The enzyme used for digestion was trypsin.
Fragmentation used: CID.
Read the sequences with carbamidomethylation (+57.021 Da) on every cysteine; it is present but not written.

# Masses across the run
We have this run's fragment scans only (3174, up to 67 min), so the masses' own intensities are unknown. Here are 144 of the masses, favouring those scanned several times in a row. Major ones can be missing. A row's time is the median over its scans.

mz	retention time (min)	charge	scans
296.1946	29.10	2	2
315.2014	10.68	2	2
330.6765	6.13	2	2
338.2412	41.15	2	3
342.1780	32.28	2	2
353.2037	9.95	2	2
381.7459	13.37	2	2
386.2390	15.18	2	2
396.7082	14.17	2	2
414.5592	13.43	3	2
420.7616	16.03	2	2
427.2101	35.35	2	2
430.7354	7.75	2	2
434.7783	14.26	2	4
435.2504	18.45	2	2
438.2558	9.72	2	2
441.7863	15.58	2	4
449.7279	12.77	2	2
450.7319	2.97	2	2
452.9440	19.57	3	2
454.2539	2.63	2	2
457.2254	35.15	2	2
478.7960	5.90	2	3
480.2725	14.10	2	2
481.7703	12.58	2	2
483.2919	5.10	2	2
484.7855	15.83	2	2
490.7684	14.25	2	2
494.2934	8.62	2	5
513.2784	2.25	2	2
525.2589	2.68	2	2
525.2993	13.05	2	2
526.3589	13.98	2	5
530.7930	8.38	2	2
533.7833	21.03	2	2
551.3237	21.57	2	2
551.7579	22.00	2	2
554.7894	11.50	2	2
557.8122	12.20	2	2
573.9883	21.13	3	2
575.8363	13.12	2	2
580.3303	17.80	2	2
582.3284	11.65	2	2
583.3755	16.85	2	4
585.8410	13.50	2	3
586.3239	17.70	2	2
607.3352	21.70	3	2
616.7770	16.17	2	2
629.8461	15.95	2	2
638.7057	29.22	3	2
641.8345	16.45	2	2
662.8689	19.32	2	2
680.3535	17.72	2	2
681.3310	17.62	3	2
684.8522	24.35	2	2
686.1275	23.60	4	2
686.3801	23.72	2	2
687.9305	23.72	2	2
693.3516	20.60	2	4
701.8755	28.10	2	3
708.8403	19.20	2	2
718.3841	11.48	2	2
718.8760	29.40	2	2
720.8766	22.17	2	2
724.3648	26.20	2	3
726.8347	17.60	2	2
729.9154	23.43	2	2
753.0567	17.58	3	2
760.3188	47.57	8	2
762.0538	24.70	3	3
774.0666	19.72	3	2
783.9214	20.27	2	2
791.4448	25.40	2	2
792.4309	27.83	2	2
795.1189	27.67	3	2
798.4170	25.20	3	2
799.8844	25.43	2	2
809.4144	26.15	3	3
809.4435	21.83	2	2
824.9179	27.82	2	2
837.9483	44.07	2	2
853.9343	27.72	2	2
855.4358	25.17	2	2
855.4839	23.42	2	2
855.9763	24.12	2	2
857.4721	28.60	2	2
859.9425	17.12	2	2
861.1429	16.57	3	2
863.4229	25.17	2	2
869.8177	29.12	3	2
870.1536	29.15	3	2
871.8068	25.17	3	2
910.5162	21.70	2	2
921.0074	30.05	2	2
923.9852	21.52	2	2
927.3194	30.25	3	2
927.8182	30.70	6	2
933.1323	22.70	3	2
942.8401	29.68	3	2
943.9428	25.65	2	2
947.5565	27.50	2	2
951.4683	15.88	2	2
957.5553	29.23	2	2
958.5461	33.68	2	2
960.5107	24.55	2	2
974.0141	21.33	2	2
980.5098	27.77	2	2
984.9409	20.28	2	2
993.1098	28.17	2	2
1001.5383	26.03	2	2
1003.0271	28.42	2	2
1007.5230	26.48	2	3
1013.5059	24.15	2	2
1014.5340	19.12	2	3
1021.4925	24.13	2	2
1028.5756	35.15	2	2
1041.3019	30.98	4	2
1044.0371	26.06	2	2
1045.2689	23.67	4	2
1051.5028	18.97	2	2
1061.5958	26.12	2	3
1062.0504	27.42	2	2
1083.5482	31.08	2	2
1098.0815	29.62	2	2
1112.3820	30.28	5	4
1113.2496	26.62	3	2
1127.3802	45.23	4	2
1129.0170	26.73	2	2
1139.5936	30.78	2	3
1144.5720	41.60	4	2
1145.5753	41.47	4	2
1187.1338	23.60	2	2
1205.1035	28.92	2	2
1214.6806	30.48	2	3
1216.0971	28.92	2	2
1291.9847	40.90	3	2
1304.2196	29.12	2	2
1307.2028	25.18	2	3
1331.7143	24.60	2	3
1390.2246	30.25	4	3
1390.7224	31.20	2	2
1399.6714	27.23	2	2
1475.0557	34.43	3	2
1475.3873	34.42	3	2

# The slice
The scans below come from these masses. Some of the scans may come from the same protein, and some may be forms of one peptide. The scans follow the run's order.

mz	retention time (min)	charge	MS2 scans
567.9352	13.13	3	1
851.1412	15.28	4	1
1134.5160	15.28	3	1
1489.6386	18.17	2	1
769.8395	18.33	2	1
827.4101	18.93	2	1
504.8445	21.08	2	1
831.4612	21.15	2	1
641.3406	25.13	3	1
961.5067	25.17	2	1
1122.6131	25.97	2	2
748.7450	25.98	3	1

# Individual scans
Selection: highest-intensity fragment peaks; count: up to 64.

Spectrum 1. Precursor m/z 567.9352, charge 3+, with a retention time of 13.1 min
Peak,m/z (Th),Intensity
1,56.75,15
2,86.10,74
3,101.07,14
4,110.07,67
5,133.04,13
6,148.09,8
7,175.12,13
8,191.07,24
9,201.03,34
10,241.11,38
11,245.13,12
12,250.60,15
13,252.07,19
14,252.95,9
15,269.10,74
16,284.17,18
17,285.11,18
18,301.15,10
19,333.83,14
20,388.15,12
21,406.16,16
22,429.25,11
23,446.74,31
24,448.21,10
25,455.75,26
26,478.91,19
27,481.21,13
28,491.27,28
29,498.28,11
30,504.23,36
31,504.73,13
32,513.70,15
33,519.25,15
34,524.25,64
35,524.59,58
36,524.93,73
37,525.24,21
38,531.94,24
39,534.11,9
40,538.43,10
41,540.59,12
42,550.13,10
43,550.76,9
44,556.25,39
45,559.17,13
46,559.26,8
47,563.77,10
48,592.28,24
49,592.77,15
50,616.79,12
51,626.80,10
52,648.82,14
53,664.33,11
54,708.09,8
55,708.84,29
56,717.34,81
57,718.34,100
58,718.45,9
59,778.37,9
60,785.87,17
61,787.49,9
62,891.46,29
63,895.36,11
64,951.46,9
Putative peptide: MHHIGCQLCFSRR
Match confidence: high
Explained peaks:
m/z 563.77: y_8++
m/z 592.28: y_9++
m/z 648.82: y_10++
m/z 717.34: y_11++
m/z 785.87: y_12++
m/z 524.25: y_12+++
m/z 269.10: b_2
m/z 406.16: b_3
m/z 519.25: b_4
m/z 708.84: y_11-NH3++
m/z 388.15: b_3-H2O
m/z 241.11: a_2
m/z 86.10: immonium L/I
m/z 101.07: immonium Q
m/z 110.07: immonium H
m/z 133.04: immonium C(cam)

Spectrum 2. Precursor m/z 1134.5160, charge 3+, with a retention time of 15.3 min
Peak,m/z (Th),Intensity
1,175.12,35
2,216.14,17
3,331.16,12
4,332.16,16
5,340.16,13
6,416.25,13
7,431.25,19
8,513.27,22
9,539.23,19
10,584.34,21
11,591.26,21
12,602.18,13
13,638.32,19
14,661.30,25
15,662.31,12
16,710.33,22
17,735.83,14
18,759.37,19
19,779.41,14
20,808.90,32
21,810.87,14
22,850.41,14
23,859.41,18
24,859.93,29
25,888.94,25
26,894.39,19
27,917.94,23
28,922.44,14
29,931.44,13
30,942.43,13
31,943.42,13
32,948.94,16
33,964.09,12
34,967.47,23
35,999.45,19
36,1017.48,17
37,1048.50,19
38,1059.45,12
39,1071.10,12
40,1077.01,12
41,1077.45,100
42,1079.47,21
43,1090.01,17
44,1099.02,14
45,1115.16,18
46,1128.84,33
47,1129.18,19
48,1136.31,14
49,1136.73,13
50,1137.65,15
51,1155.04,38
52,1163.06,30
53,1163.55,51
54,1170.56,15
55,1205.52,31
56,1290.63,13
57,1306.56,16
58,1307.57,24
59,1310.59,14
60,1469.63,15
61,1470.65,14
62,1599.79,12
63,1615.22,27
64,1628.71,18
Putative peptide: SKDLNSCEEKVQVVTGSAYTQPCQTCQQR
Match confidence: high
Explained peaks:
m/z 175.12: y_1
m/z 591.26: y_4
m/z 1077.45: y_8
m/z 539.23: y_8++
m/z 1205.52: y_9
m/z 1306.56: y_10
m/z 1469.63: y_11
m/z 216.14: b_2
m/z 331.16: b_3
m/z 759.37: b_13++
m/z 808.90: b_14++
m/z 859.41: b_15++
m/z 931.44: b_17++
m/z 1048.50: b_19++
m/z 1099.02: b_20++
m/z 1163.06: b_21++
m/z 1059.45: y_8-H2O
m/z 1470.65: y_25-H2O++
m/z 1599.79: b_14-NH3
m/z 850.41: b_15-H2O++
m/z 922.44: b_17-H2O++
m/z 1090.01: b_20-H2O++
m/z 1128.84: precursor-NH3+++
m/z 1163.55: b_21++ isotope
m/z 1307.57: y_10 isotope

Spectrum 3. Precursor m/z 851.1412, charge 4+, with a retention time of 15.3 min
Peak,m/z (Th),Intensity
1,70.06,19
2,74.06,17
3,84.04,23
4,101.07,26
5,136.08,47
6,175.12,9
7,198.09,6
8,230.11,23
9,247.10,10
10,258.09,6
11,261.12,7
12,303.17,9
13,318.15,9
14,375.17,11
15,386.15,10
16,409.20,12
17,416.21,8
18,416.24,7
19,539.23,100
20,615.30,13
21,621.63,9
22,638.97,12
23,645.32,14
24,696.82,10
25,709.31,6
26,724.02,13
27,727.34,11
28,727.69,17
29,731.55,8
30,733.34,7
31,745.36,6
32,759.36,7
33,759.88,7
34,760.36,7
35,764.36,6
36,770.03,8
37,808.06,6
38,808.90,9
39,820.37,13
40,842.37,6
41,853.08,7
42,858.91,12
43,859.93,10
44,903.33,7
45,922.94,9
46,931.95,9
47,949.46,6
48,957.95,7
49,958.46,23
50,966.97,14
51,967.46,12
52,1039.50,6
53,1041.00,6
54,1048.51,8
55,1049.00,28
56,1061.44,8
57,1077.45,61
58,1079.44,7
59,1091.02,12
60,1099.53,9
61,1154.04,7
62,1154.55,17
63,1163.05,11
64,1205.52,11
The same neutral mass as scan 2, at another charge and at about the same time. Recurring here: scan 2's b_13++, b_14++, b_19++, b_21++, y_1, y_8, y_8++ and y_9.
Putative peptide: SKDLNSCEEKVQVVTGSAYTQPCQTCQQR
Match confidence: high
Explained peaks:
m/z 175.12: y_1
m/z 303.17: y_2
m/z 820.37: y_6
m/z 1077.45: y_8
m/z 539.23: y_8++
m/z 1205.52: y_9
m/z 645.32: b_6
m/z 759.36: b_13++
m/z 808.90: b_14++
m/z 966.97: b_18++
m/z 1048.51: b_19++
m/z 1163.05: b_21++
m/z 808.06: b_22+++
m/z 922.94: b_17-NH3++
m/z 957.95: b_18-H2O++
m/z 958.46: b_18-NH3++
m/z 1039.50: b_19-H2O++
m/z 1154.04: b_21-H2O++
m/z 1154.55: b_21-NH3++
m/z 230.11: internal TQ
m/z 386.15: internal QPC
m/z 70.06: immonium P
m/z 74.06: immonium T
m/z 84.04: immonium E-H2O
m/z 101.07: immonium Q
m/z 136.08: immonium Y

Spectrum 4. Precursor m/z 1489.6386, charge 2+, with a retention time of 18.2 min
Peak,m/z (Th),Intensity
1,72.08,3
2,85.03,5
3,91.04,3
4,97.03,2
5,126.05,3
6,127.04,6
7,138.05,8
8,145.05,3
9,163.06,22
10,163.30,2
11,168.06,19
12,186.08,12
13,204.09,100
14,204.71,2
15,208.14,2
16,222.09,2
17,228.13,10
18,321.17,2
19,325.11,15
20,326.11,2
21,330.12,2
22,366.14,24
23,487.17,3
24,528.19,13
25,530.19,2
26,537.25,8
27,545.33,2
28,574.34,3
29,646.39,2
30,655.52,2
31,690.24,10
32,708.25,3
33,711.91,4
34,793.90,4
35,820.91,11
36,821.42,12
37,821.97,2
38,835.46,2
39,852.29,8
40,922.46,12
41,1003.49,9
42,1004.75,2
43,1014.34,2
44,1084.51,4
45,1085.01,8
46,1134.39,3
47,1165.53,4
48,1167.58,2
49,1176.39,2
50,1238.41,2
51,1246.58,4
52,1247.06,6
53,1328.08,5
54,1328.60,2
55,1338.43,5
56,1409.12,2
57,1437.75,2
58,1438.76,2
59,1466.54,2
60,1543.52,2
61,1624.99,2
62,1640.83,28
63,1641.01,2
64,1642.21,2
Putative peptide: VQVFVTN[+1540.5285]LTDSSK
Match confidence: high
Explained peaks:
m/z 321.17: y_3
m/z 537.25: y_5
m/z 228.13: b_2
m/z 138.05: HexNAc fragment oxonium
m/z 168.06: HexNAc-2H2O oxonium
m/z 186.08: HexNAc-H2O oxonium
m/z 204.09: HexNAc oxonium
m/z 366.14: HexHexNAc oxonium
m/z 528.19: Hex2HexNAc oxonium
m/z 820.91: Y1++
m/z 922.46: Y2++
m/z 1003.49: Y3++
m/z 1084.51: Y4++
m/z 1165.53: Y5++
m/z 1437.75: Y0
m/z 1640.83: Y1
m/z 72.08: immonium V
m/z 821.42: Y1++ isotope
m/z 1085.01: Y4++ isotope

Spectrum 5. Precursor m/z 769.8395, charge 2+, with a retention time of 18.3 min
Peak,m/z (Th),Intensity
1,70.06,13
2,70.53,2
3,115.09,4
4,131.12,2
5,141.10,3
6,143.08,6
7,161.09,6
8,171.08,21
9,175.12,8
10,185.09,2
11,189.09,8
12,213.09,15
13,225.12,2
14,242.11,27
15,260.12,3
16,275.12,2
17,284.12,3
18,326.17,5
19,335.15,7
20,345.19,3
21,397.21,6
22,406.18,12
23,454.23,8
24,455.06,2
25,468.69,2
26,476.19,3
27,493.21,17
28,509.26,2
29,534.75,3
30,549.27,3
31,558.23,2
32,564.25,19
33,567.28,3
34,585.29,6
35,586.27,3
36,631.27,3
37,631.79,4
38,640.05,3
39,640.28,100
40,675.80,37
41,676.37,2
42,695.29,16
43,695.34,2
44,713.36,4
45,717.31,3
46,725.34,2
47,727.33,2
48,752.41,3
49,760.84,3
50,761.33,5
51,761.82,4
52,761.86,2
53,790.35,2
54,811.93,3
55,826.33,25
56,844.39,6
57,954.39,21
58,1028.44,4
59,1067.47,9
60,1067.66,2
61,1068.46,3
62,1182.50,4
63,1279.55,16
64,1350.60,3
Putative peptide: STAPDLQMMASACR
Match confidence: very high
Explained peaks:
m/z 175.12: y_1
m/z 335.15: y_2
m/z 406.18: y_3
m/z 493.21: y_4
m/z 564.25: y_5
m/z 695.29: y_6
m/z 826.33: y_7
m/z 954.39: y_8
m/z 1067.47: y_9
m/z 1182.50: y_10
m/z 1279.55: y_11
m/z 640.28: y_11++
m/z 1350.60: y_12
m/z 675.80: y_12++
m/z 189.09: b_2
m/z 260.12: b_3
m/z 585.29: b_6
m/z 844.39: b_8
m/z 476.19: y_4-NH3
m/z 468.69: y_8-H2O++
m/z 631.27: y_11-H2O++
m/z 717.31: y_13-H2O++
m/z 171.08: b_2-H2O
m/z 242.11: b_3-H2O
m/z 567.28: b_6-H2O
m/z 695.34: b_7-H2O
m/z 1028.44: b_10-H2O
m/z 161.09: a_2
m/z 760.84: precursor-H2O++
m/z 761.33: precursor-NH3++
m/z 185.09: internal PD-CO
m/z 213.09: internal PD
m/z 284.12: internal APD
m/z 326.17: internal PDL
m/z 397.21: internal APDL
m/z 454.23: internal PDLQ
m/z 70.06: immonium P

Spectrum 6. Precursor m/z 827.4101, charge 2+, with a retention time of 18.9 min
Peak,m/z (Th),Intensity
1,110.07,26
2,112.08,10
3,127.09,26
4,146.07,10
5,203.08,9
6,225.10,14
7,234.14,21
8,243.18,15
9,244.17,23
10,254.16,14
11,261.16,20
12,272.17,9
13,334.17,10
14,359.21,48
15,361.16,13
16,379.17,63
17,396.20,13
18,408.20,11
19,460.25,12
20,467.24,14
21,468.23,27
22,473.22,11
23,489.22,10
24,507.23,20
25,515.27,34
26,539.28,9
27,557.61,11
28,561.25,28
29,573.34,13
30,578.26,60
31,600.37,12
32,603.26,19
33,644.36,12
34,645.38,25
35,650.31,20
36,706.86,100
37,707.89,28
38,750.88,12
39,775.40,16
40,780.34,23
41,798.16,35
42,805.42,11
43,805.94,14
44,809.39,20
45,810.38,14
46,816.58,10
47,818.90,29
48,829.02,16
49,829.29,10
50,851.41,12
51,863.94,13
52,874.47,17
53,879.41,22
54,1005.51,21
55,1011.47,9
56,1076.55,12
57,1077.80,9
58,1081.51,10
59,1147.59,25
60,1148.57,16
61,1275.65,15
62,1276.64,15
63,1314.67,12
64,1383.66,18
Putative peptide: GPSHQAAMVMALTSPR
Match confidence: very high
Explained peaks:
m/z 272.17: y_2
m/z 359.21: y_3
m/z 460.25: y_4
m/z 573.34: y_5
m/z 644.36: y_6
m/z 775.40: y_7
m/z 874.47: y_8
m/z 1005.51: y_9
m/z 1076.55: y_10
m/z 1147.59: y_11
m/z 1275.65: y_12
m/z 706.86: y_13++
m/z 379.17: b_4
m/z 507.23: b_5
m/z 578.26: b_6
m/z 780.34: b_8
m/z 879.41: b_9
m/z 1081.51: b_11
m/z 361.16: b_4-H2O
m/z 489.22: b_5-H2O
m/z 561.25: b_6-NH3
m/z 127.09: a_2
m/z 818.90: precursor-NH3++
m/z 203.08: internal AM
m/z 225.10: internal SH
m/z 408.20: internal HQAA
m/z 110.07: immonium H

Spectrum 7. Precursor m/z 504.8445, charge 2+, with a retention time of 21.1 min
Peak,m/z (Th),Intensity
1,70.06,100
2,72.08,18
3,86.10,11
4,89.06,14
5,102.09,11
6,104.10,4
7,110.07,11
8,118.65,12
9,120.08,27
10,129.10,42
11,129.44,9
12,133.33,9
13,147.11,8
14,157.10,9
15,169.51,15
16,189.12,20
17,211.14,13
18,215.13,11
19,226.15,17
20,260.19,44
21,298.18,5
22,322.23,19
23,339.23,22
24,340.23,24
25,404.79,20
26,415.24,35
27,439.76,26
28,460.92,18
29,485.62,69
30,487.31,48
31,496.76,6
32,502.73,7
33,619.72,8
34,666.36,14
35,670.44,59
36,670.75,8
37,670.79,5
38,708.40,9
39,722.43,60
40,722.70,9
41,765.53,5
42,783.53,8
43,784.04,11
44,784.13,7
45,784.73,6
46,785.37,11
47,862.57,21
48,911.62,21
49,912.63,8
Putative peptide: KPLIVLTPK
Match confidence: high
Lower-ranked matches: PKLIVLTPK (very low)
Explained peaks (best match):
m/z 147.11: y_1
m/z 670.44: y_6
m/z 783.53: y_7
m/z 226.15: b_2
m/z 339.23: b_3
m/z 765.53: b_7
m/z 862.57: b_8
m/z 129.10: y_1-H2O
m/z 70.06: immonium P
m/z 72.08: immonium V
m/z 86.10: immonium L/I

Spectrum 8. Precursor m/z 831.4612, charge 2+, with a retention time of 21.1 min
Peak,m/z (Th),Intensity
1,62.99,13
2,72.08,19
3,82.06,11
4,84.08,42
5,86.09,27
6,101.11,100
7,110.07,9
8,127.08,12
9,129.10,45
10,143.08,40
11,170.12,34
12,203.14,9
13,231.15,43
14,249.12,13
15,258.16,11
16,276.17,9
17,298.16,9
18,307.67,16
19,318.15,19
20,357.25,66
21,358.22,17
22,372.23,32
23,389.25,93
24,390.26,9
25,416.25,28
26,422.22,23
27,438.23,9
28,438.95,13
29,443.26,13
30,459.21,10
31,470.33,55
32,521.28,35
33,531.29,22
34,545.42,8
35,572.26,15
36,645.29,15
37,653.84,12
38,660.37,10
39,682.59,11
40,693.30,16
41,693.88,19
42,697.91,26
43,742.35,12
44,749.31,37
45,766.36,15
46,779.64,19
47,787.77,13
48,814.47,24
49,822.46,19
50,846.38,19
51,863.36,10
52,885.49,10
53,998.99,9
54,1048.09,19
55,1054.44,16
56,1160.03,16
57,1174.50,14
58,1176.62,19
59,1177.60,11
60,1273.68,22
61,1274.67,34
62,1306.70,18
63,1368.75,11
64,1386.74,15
Putative peptide: KFLPGYAAGASELPLK
Match confidence: high
Explained peaks:
m/z 357.25: y_3
m/z 470.33: y_4
m/z 814.47: y_8
m/z 885.49: y_9
m/z 443.26: y_9++
m/z 1176.62: y_12
m/z 1273.68: y_13
m/z 1386.74: y_14
m/z 693.88: y_14++
m/z 276.17: b_2
m/z 389.25: b_3
m/z 129.10: y_1-H2O
m/z 1368.75: y_14-H2O
m/z 258.16: b_2-H2O
m/z 372.23: b_3-NH3
m/z 101.11: a_1
m/z 822.46: precursor-H2O++
m/z 84.08: immonium K-NH3
m/z 86.09: immonium L/I

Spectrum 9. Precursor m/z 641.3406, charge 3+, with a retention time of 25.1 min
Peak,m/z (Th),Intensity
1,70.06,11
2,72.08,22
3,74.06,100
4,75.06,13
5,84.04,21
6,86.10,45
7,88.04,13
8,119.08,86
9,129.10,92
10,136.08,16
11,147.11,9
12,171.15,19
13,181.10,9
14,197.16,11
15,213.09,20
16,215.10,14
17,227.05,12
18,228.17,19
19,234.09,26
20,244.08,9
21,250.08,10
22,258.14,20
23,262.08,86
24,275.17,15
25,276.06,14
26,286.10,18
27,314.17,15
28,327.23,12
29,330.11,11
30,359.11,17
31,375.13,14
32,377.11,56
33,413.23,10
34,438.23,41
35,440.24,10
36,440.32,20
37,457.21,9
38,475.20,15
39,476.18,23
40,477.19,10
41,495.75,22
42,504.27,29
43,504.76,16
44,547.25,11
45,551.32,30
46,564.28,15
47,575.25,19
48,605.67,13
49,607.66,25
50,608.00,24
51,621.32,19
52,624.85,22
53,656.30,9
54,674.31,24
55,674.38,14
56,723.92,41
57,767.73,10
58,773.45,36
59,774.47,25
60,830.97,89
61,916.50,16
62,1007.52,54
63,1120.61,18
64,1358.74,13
Putative peptide: TCDVVVKLPDMILYQK
Match confidence: very high
Explained peaks:
m/z 147.11: y_1
m/z 74.06: y_1++
m/z 275.17: y_2
m/z 438.23: y_3
m/z 551.32: y_4
m/z 1007.52: y_8
m/z 504.27: y_8++
m/z 1120.61: y_9
m/z 624.85: y_10++
m/z 674.38: y_11++
m/z 723.92: y_12++
m/z 773.45: y_13++
m/z 830.97: y_14++
m/z 607.66: y_15+++
m/z 262.08: b_2
m/z 377.11: b_3
m/z 476.18: b_4
m/z 575.25: b_5
m/z 674.31: b_6
m/z 564.28: b_10++
m/z 129.10: y_1-H2O
m/z 258.14: y_2-NH3
m/z 495.75: y_8-NH3++
m/z 244.08: b_2-H2O
m/z 359.11: b_3-H2O
m/z 656.30: b_6-H2O
m/z 234.09: a_2
m/z 547.25: a_5
m/z 213.09: internal PD
m/z 215.10: internal DV
m/z 228.17: internal VK
m/z 276.06: internal CD
m/z 314.17: internal DVV
m/z 375.13: internal CDV
m/z 413.23: internal DVVV
m/z 440.32: internal VVKL
m/z 457.21: internal LPDM
m/z 70.06: immonium P
m/z 72.08: immonium V
m/z 84.04: immonium Q-NH3
m/z 86.10: immonium L/I
m/z 88.04: immonium D
m/z 136.08: immonium Y

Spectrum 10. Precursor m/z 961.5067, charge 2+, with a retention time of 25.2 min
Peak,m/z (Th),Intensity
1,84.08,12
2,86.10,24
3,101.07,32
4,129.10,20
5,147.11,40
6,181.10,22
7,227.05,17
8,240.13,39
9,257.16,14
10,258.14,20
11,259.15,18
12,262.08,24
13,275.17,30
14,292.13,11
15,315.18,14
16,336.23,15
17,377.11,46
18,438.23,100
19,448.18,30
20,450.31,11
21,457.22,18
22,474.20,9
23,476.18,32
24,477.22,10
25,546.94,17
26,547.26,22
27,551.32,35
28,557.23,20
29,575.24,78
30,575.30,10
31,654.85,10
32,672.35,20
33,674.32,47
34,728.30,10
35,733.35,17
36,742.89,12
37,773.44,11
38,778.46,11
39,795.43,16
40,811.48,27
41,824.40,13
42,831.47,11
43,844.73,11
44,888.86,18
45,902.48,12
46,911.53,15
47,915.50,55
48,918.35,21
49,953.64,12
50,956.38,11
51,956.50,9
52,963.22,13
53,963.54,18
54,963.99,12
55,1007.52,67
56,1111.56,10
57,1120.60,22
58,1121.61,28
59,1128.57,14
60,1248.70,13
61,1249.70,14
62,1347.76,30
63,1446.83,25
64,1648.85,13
Same neutral mass as scan 9, at another charge and at about the same time. Recurring here: scan 9's b_5, b_6, y_1, y_2, y_3, y_4, y_8 and y_9.
Putative peptide: TCDVVVKLPDMILYQK
Match confidence: very high
Explained peaks:
m/z 147.11: y_1
m/z 275.17: y_2
m/z 438.23: y_3
m/z 551.32: y_4
m/z 795.43: y_6
m/z 1007.52: y_8
m/z 1120.60: y_9
m/z 1248.70: y_10
m/z 1347.76: y_11
m/z 1446.83: y_12
m/z 262.08: b_2
m/z 377.11: b_3
m/z 476.18: b_4
m/z 575.24: b_5
m/z 674.32: b_6
m/z 915.50: b_8
m/z 742.89: b_13++
m/z 129.10: y_1-H2O
m/z 257.16: y_2-H2O
m/z 258.14: y_2-NH3
m/z 902.48: y_15-NH3++
m/z 557.23: b_5-H2O
m/z 448.18: a_4
m/z 292.13: internal YQ
m/z 474.20: internal CDVV
m/z 86.10: immonium L/I
m/z 101.07: immonium Q
m/z 1121.61: y_9 isotope
m/z 1249.70: y_10 isotope

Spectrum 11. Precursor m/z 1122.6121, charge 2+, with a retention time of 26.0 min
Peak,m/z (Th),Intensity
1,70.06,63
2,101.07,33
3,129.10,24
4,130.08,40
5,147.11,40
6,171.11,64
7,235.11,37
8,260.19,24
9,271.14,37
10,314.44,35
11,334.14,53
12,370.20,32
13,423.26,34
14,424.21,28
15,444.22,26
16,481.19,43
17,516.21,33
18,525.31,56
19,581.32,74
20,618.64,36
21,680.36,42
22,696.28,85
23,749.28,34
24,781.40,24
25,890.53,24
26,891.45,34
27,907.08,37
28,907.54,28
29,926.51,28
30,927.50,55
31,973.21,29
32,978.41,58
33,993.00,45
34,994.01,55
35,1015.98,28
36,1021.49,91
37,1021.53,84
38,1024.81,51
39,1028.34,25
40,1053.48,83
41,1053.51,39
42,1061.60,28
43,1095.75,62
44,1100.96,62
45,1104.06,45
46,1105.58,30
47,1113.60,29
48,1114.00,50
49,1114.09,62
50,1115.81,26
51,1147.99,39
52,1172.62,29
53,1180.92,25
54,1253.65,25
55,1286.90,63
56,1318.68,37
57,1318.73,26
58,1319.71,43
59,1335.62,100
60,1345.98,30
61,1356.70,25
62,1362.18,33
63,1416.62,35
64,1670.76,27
Putative peptide: ALQGWKELPTETPLVSAYLK
Match confidence: high
Explained peaks:
m/z 147.11: y_1
m/z 423.26: y_3
m/z 581.32: y_5
m/z 890.53: y_8
m/z 1318.73: y_12
m/z 370.20: b_4
m/z 926.51: b_8
m/z 1253.65: b_11
m/z 1113.60: precursor-H2O++
m/z 1114.09: precursor-NH3++
m/z 70.06: immonium P

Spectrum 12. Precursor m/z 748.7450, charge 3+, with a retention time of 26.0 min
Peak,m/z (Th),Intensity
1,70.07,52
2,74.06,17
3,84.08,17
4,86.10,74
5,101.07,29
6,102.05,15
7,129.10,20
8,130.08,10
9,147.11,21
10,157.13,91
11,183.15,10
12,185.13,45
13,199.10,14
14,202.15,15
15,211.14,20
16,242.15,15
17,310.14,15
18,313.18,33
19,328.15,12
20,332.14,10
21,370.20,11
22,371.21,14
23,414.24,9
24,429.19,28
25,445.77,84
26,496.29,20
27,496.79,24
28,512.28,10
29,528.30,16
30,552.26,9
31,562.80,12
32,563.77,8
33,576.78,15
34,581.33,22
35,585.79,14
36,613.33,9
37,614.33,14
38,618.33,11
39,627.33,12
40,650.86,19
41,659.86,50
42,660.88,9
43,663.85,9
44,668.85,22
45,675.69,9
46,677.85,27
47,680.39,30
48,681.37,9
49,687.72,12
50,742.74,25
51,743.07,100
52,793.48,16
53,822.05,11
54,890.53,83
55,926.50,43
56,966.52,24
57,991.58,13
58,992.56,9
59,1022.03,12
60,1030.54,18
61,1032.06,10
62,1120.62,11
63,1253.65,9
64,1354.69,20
Same neutral mass as scan 11, in a different charge state and at about the same time. Shared peaks include that scan's b_4, b_8, b_11, y_1, y_5 and y_8.
Putative peptide: ALQGWKELPTETPLVSAYLK
Match confidence: very high
Explained peaks:
m/z 147.11: y_1
m/z 74.06: y_1++
m/z 581.33: y_5
m/z 680.39: y_6
m/z 793.48: y_7
m/z 890.53: y_8
m/z 445.77: y_8++
m/z 991.58: y_9
m/z 496.29: y_9++
m/z 1120.62: y_10
m/z 659.86: y_12++
m/z 966.52: y_17++
m/z 1030.54: y_18++
m/z 185.13: b_2
m/z 313.18: b_3
m/z 370.20: b_4
m/z 926.50: b_8
m/z 512.28: b_9++
m/z 562.80: b_10++
m/z 1253.65: b_11
m/z 627.33: b_11++
m/z 1354.69: b_12
m/z 677.85: b_12++
m/z 129.10: y_1-H2O
m/z 650.86: y_12-H2O++
m/z 1022.03: y_18-NH3++
m/z 618.33: b_11-H2O++
m/z 668.85: b_12-H2O++
m/z 157.13: a_2
m/z 742.74: precursor-H2O+++
m/z 743.07: precursor-NH3+++
m/z 183.15: internal LP-CO
m/z 199.10: internal PT
m/z 211.14: internal LP
m/z 242.15: internal LQ
m/z 310.14: internal PTE-H2O
m/z 328.15: internal PTE
m/z 332.14: internal TET
m/z 429.19: internal PTET
m/z 70.07: immonium P
m/z 84.08: immonium K-NH3
m/z 86.10: immonium L/I
m/z 101.07: immonium Q
m/z 102.05: immonium E
m/z 496.79: y_9++ isotope

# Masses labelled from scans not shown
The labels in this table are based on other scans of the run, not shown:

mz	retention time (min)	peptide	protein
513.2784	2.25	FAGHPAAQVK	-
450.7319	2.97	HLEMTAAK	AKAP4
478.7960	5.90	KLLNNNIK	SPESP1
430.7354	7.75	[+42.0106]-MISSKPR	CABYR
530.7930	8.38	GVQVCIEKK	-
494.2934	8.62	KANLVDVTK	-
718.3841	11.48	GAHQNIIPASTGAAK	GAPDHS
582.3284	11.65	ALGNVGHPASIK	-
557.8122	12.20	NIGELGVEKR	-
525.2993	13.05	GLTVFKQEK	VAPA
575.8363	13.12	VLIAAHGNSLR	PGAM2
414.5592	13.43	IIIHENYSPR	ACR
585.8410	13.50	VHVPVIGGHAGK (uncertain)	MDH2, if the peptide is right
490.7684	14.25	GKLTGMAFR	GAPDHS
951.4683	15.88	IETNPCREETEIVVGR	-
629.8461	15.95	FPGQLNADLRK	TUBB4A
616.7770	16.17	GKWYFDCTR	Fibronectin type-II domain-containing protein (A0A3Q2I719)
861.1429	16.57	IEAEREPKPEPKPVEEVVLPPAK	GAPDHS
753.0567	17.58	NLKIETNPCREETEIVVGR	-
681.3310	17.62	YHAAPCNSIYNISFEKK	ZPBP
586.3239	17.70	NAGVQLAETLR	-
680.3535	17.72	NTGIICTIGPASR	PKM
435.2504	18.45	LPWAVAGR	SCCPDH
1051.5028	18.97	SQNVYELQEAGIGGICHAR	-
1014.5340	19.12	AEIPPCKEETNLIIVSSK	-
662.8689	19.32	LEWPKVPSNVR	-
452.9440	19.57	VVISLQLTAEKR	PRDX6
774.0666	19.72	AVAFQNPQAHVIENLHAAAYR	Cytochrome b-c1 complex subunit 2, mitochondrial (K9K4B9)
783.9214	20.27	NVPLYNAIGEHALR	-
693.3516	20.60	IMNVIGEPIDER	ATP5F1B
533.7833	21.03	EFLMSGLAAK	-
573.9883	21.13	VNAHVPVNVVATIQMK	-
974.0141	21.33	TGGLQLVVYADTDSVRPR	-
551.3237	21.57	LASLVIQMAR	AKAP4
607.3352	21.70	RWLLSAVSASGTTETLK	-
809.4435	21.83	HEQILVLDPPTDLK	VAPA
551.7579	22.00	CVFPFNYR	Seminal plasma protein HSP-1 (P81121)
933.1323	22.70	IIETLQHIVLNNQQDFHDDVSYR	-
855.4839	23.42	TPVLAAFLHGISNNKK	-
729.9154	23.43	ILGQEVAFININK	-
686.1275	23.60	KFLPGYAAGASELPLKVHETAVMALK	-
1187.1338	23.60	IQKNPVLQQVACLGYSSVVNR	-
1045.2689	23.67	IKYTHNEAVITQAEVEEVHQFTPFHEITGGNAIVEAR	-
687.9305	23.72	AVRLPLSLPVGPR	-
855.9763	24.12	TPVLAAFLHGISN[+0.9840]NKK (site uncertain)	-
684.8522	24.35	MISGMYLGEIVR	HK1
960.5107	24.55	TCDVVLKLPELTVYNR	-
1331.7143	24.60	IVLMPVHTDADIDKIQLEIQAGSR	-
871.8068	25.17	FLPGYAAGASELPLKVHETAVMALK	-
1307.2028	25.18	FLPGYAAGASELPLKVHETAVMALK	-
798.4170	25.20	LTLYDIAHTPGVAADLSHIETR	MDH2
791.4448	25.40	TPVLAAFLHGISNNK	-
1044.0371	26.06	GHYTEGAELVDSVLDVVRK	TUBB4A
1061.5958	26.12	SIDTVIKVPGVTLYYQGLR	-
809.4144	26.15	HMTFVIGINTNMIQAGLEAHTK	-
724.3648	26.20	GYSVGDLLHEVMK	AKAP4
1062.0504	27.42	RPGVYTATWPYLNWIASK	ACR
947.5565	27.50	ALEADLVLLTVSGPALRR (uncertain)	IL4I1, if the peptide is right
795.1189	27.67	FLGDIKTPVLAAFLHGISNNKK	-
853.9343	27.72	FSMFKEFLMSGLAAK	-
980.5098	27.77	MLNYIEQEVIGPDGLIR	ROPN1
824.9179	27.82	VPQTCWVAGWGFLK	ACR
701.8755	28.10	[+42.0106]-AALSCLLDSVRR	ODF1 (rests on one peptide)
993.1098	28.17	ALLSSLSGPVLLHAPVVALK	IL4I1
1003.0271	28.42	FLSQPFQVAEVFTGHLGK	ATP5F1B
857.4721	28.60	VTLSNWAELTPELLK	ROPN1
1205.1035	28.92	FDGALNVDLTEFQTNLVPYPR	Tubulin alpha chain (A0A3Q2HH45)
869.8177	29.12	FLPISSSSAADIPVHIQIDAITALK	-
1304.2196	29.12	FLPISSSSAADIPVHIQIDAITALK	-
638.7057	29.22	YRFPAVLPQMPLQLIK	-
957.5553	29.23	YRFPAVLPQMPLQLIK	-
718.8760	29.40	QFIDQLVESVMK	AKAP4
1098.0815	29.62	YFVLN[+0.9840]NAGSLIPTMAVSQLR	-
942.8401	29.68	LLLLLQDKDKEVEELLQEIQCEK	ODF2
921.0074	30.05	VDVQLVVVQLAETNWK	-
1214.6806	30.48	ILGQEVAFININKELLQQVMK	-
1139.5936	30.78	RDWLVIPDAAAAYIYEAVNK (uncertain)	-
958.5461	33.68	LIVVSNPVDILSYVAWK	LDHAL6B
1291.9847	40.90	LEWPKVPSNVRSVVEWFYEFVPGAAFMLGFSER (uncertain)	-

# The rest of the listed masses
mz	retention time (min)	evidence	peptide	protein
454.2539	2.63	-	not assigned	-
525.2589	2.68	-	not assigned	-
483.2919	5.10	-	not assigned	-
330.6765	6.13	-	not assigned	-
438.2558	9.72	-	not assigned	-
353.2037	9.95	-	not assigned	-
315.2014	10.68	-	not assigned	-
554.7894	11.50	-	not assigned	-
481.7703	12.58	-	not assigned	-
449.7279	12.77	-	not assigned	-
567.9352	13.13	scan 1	MHHIGCQLCFSRR	-
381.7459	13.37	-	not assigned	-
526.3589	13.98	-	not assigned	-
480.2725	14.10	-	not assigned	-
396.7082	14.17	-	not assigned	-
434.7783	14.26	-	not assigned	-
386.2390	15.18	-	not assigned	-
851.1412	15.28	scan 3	SKDLNSCEEKVQVVTGSAYTQPCQTCQQR	-
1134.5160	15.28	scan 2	SKDLNSCEEKVQVVTGSAYTQPCQTCQQR	-
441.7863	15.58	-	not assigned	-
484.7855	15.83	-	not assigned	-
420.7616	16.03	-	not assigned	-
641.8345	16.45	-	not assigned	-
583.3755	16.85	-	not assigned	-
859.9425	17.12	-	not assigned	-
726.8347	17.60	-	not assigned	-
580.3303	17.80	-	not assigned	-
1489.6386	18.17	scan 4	VQVFVTN[+1540.5285]LTDSSK	-
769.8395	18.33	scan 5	STAPDLQMMASACR	-
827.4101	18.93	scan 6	GPSHQAAMVMALTSPR	-
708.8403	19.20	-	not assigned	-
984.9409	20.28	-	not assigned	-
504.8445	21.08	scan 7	KPLIVLTPK	-
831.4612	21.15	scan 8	KFLPGYAAGASELPLK	-
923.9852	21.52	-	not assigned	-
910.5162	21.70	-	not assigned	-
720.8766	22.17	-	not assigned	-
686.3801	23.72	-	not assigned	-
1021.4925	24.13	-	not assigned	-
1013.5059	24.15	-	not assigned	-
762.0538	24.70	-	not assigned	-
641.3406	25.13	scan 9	TCDVVVKLPDMILYQK	-
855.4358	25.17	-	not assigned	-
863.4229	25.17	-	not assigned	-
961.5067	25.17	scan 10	TCDVVVKLPDMILYQK	-
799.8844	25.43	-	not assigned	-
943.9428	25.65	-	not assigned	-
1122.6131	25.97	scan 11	ALQGWKELPTETPLVSAYLK	-
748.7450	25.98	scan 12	ALQGWKELPTETPLVSAYLK	-
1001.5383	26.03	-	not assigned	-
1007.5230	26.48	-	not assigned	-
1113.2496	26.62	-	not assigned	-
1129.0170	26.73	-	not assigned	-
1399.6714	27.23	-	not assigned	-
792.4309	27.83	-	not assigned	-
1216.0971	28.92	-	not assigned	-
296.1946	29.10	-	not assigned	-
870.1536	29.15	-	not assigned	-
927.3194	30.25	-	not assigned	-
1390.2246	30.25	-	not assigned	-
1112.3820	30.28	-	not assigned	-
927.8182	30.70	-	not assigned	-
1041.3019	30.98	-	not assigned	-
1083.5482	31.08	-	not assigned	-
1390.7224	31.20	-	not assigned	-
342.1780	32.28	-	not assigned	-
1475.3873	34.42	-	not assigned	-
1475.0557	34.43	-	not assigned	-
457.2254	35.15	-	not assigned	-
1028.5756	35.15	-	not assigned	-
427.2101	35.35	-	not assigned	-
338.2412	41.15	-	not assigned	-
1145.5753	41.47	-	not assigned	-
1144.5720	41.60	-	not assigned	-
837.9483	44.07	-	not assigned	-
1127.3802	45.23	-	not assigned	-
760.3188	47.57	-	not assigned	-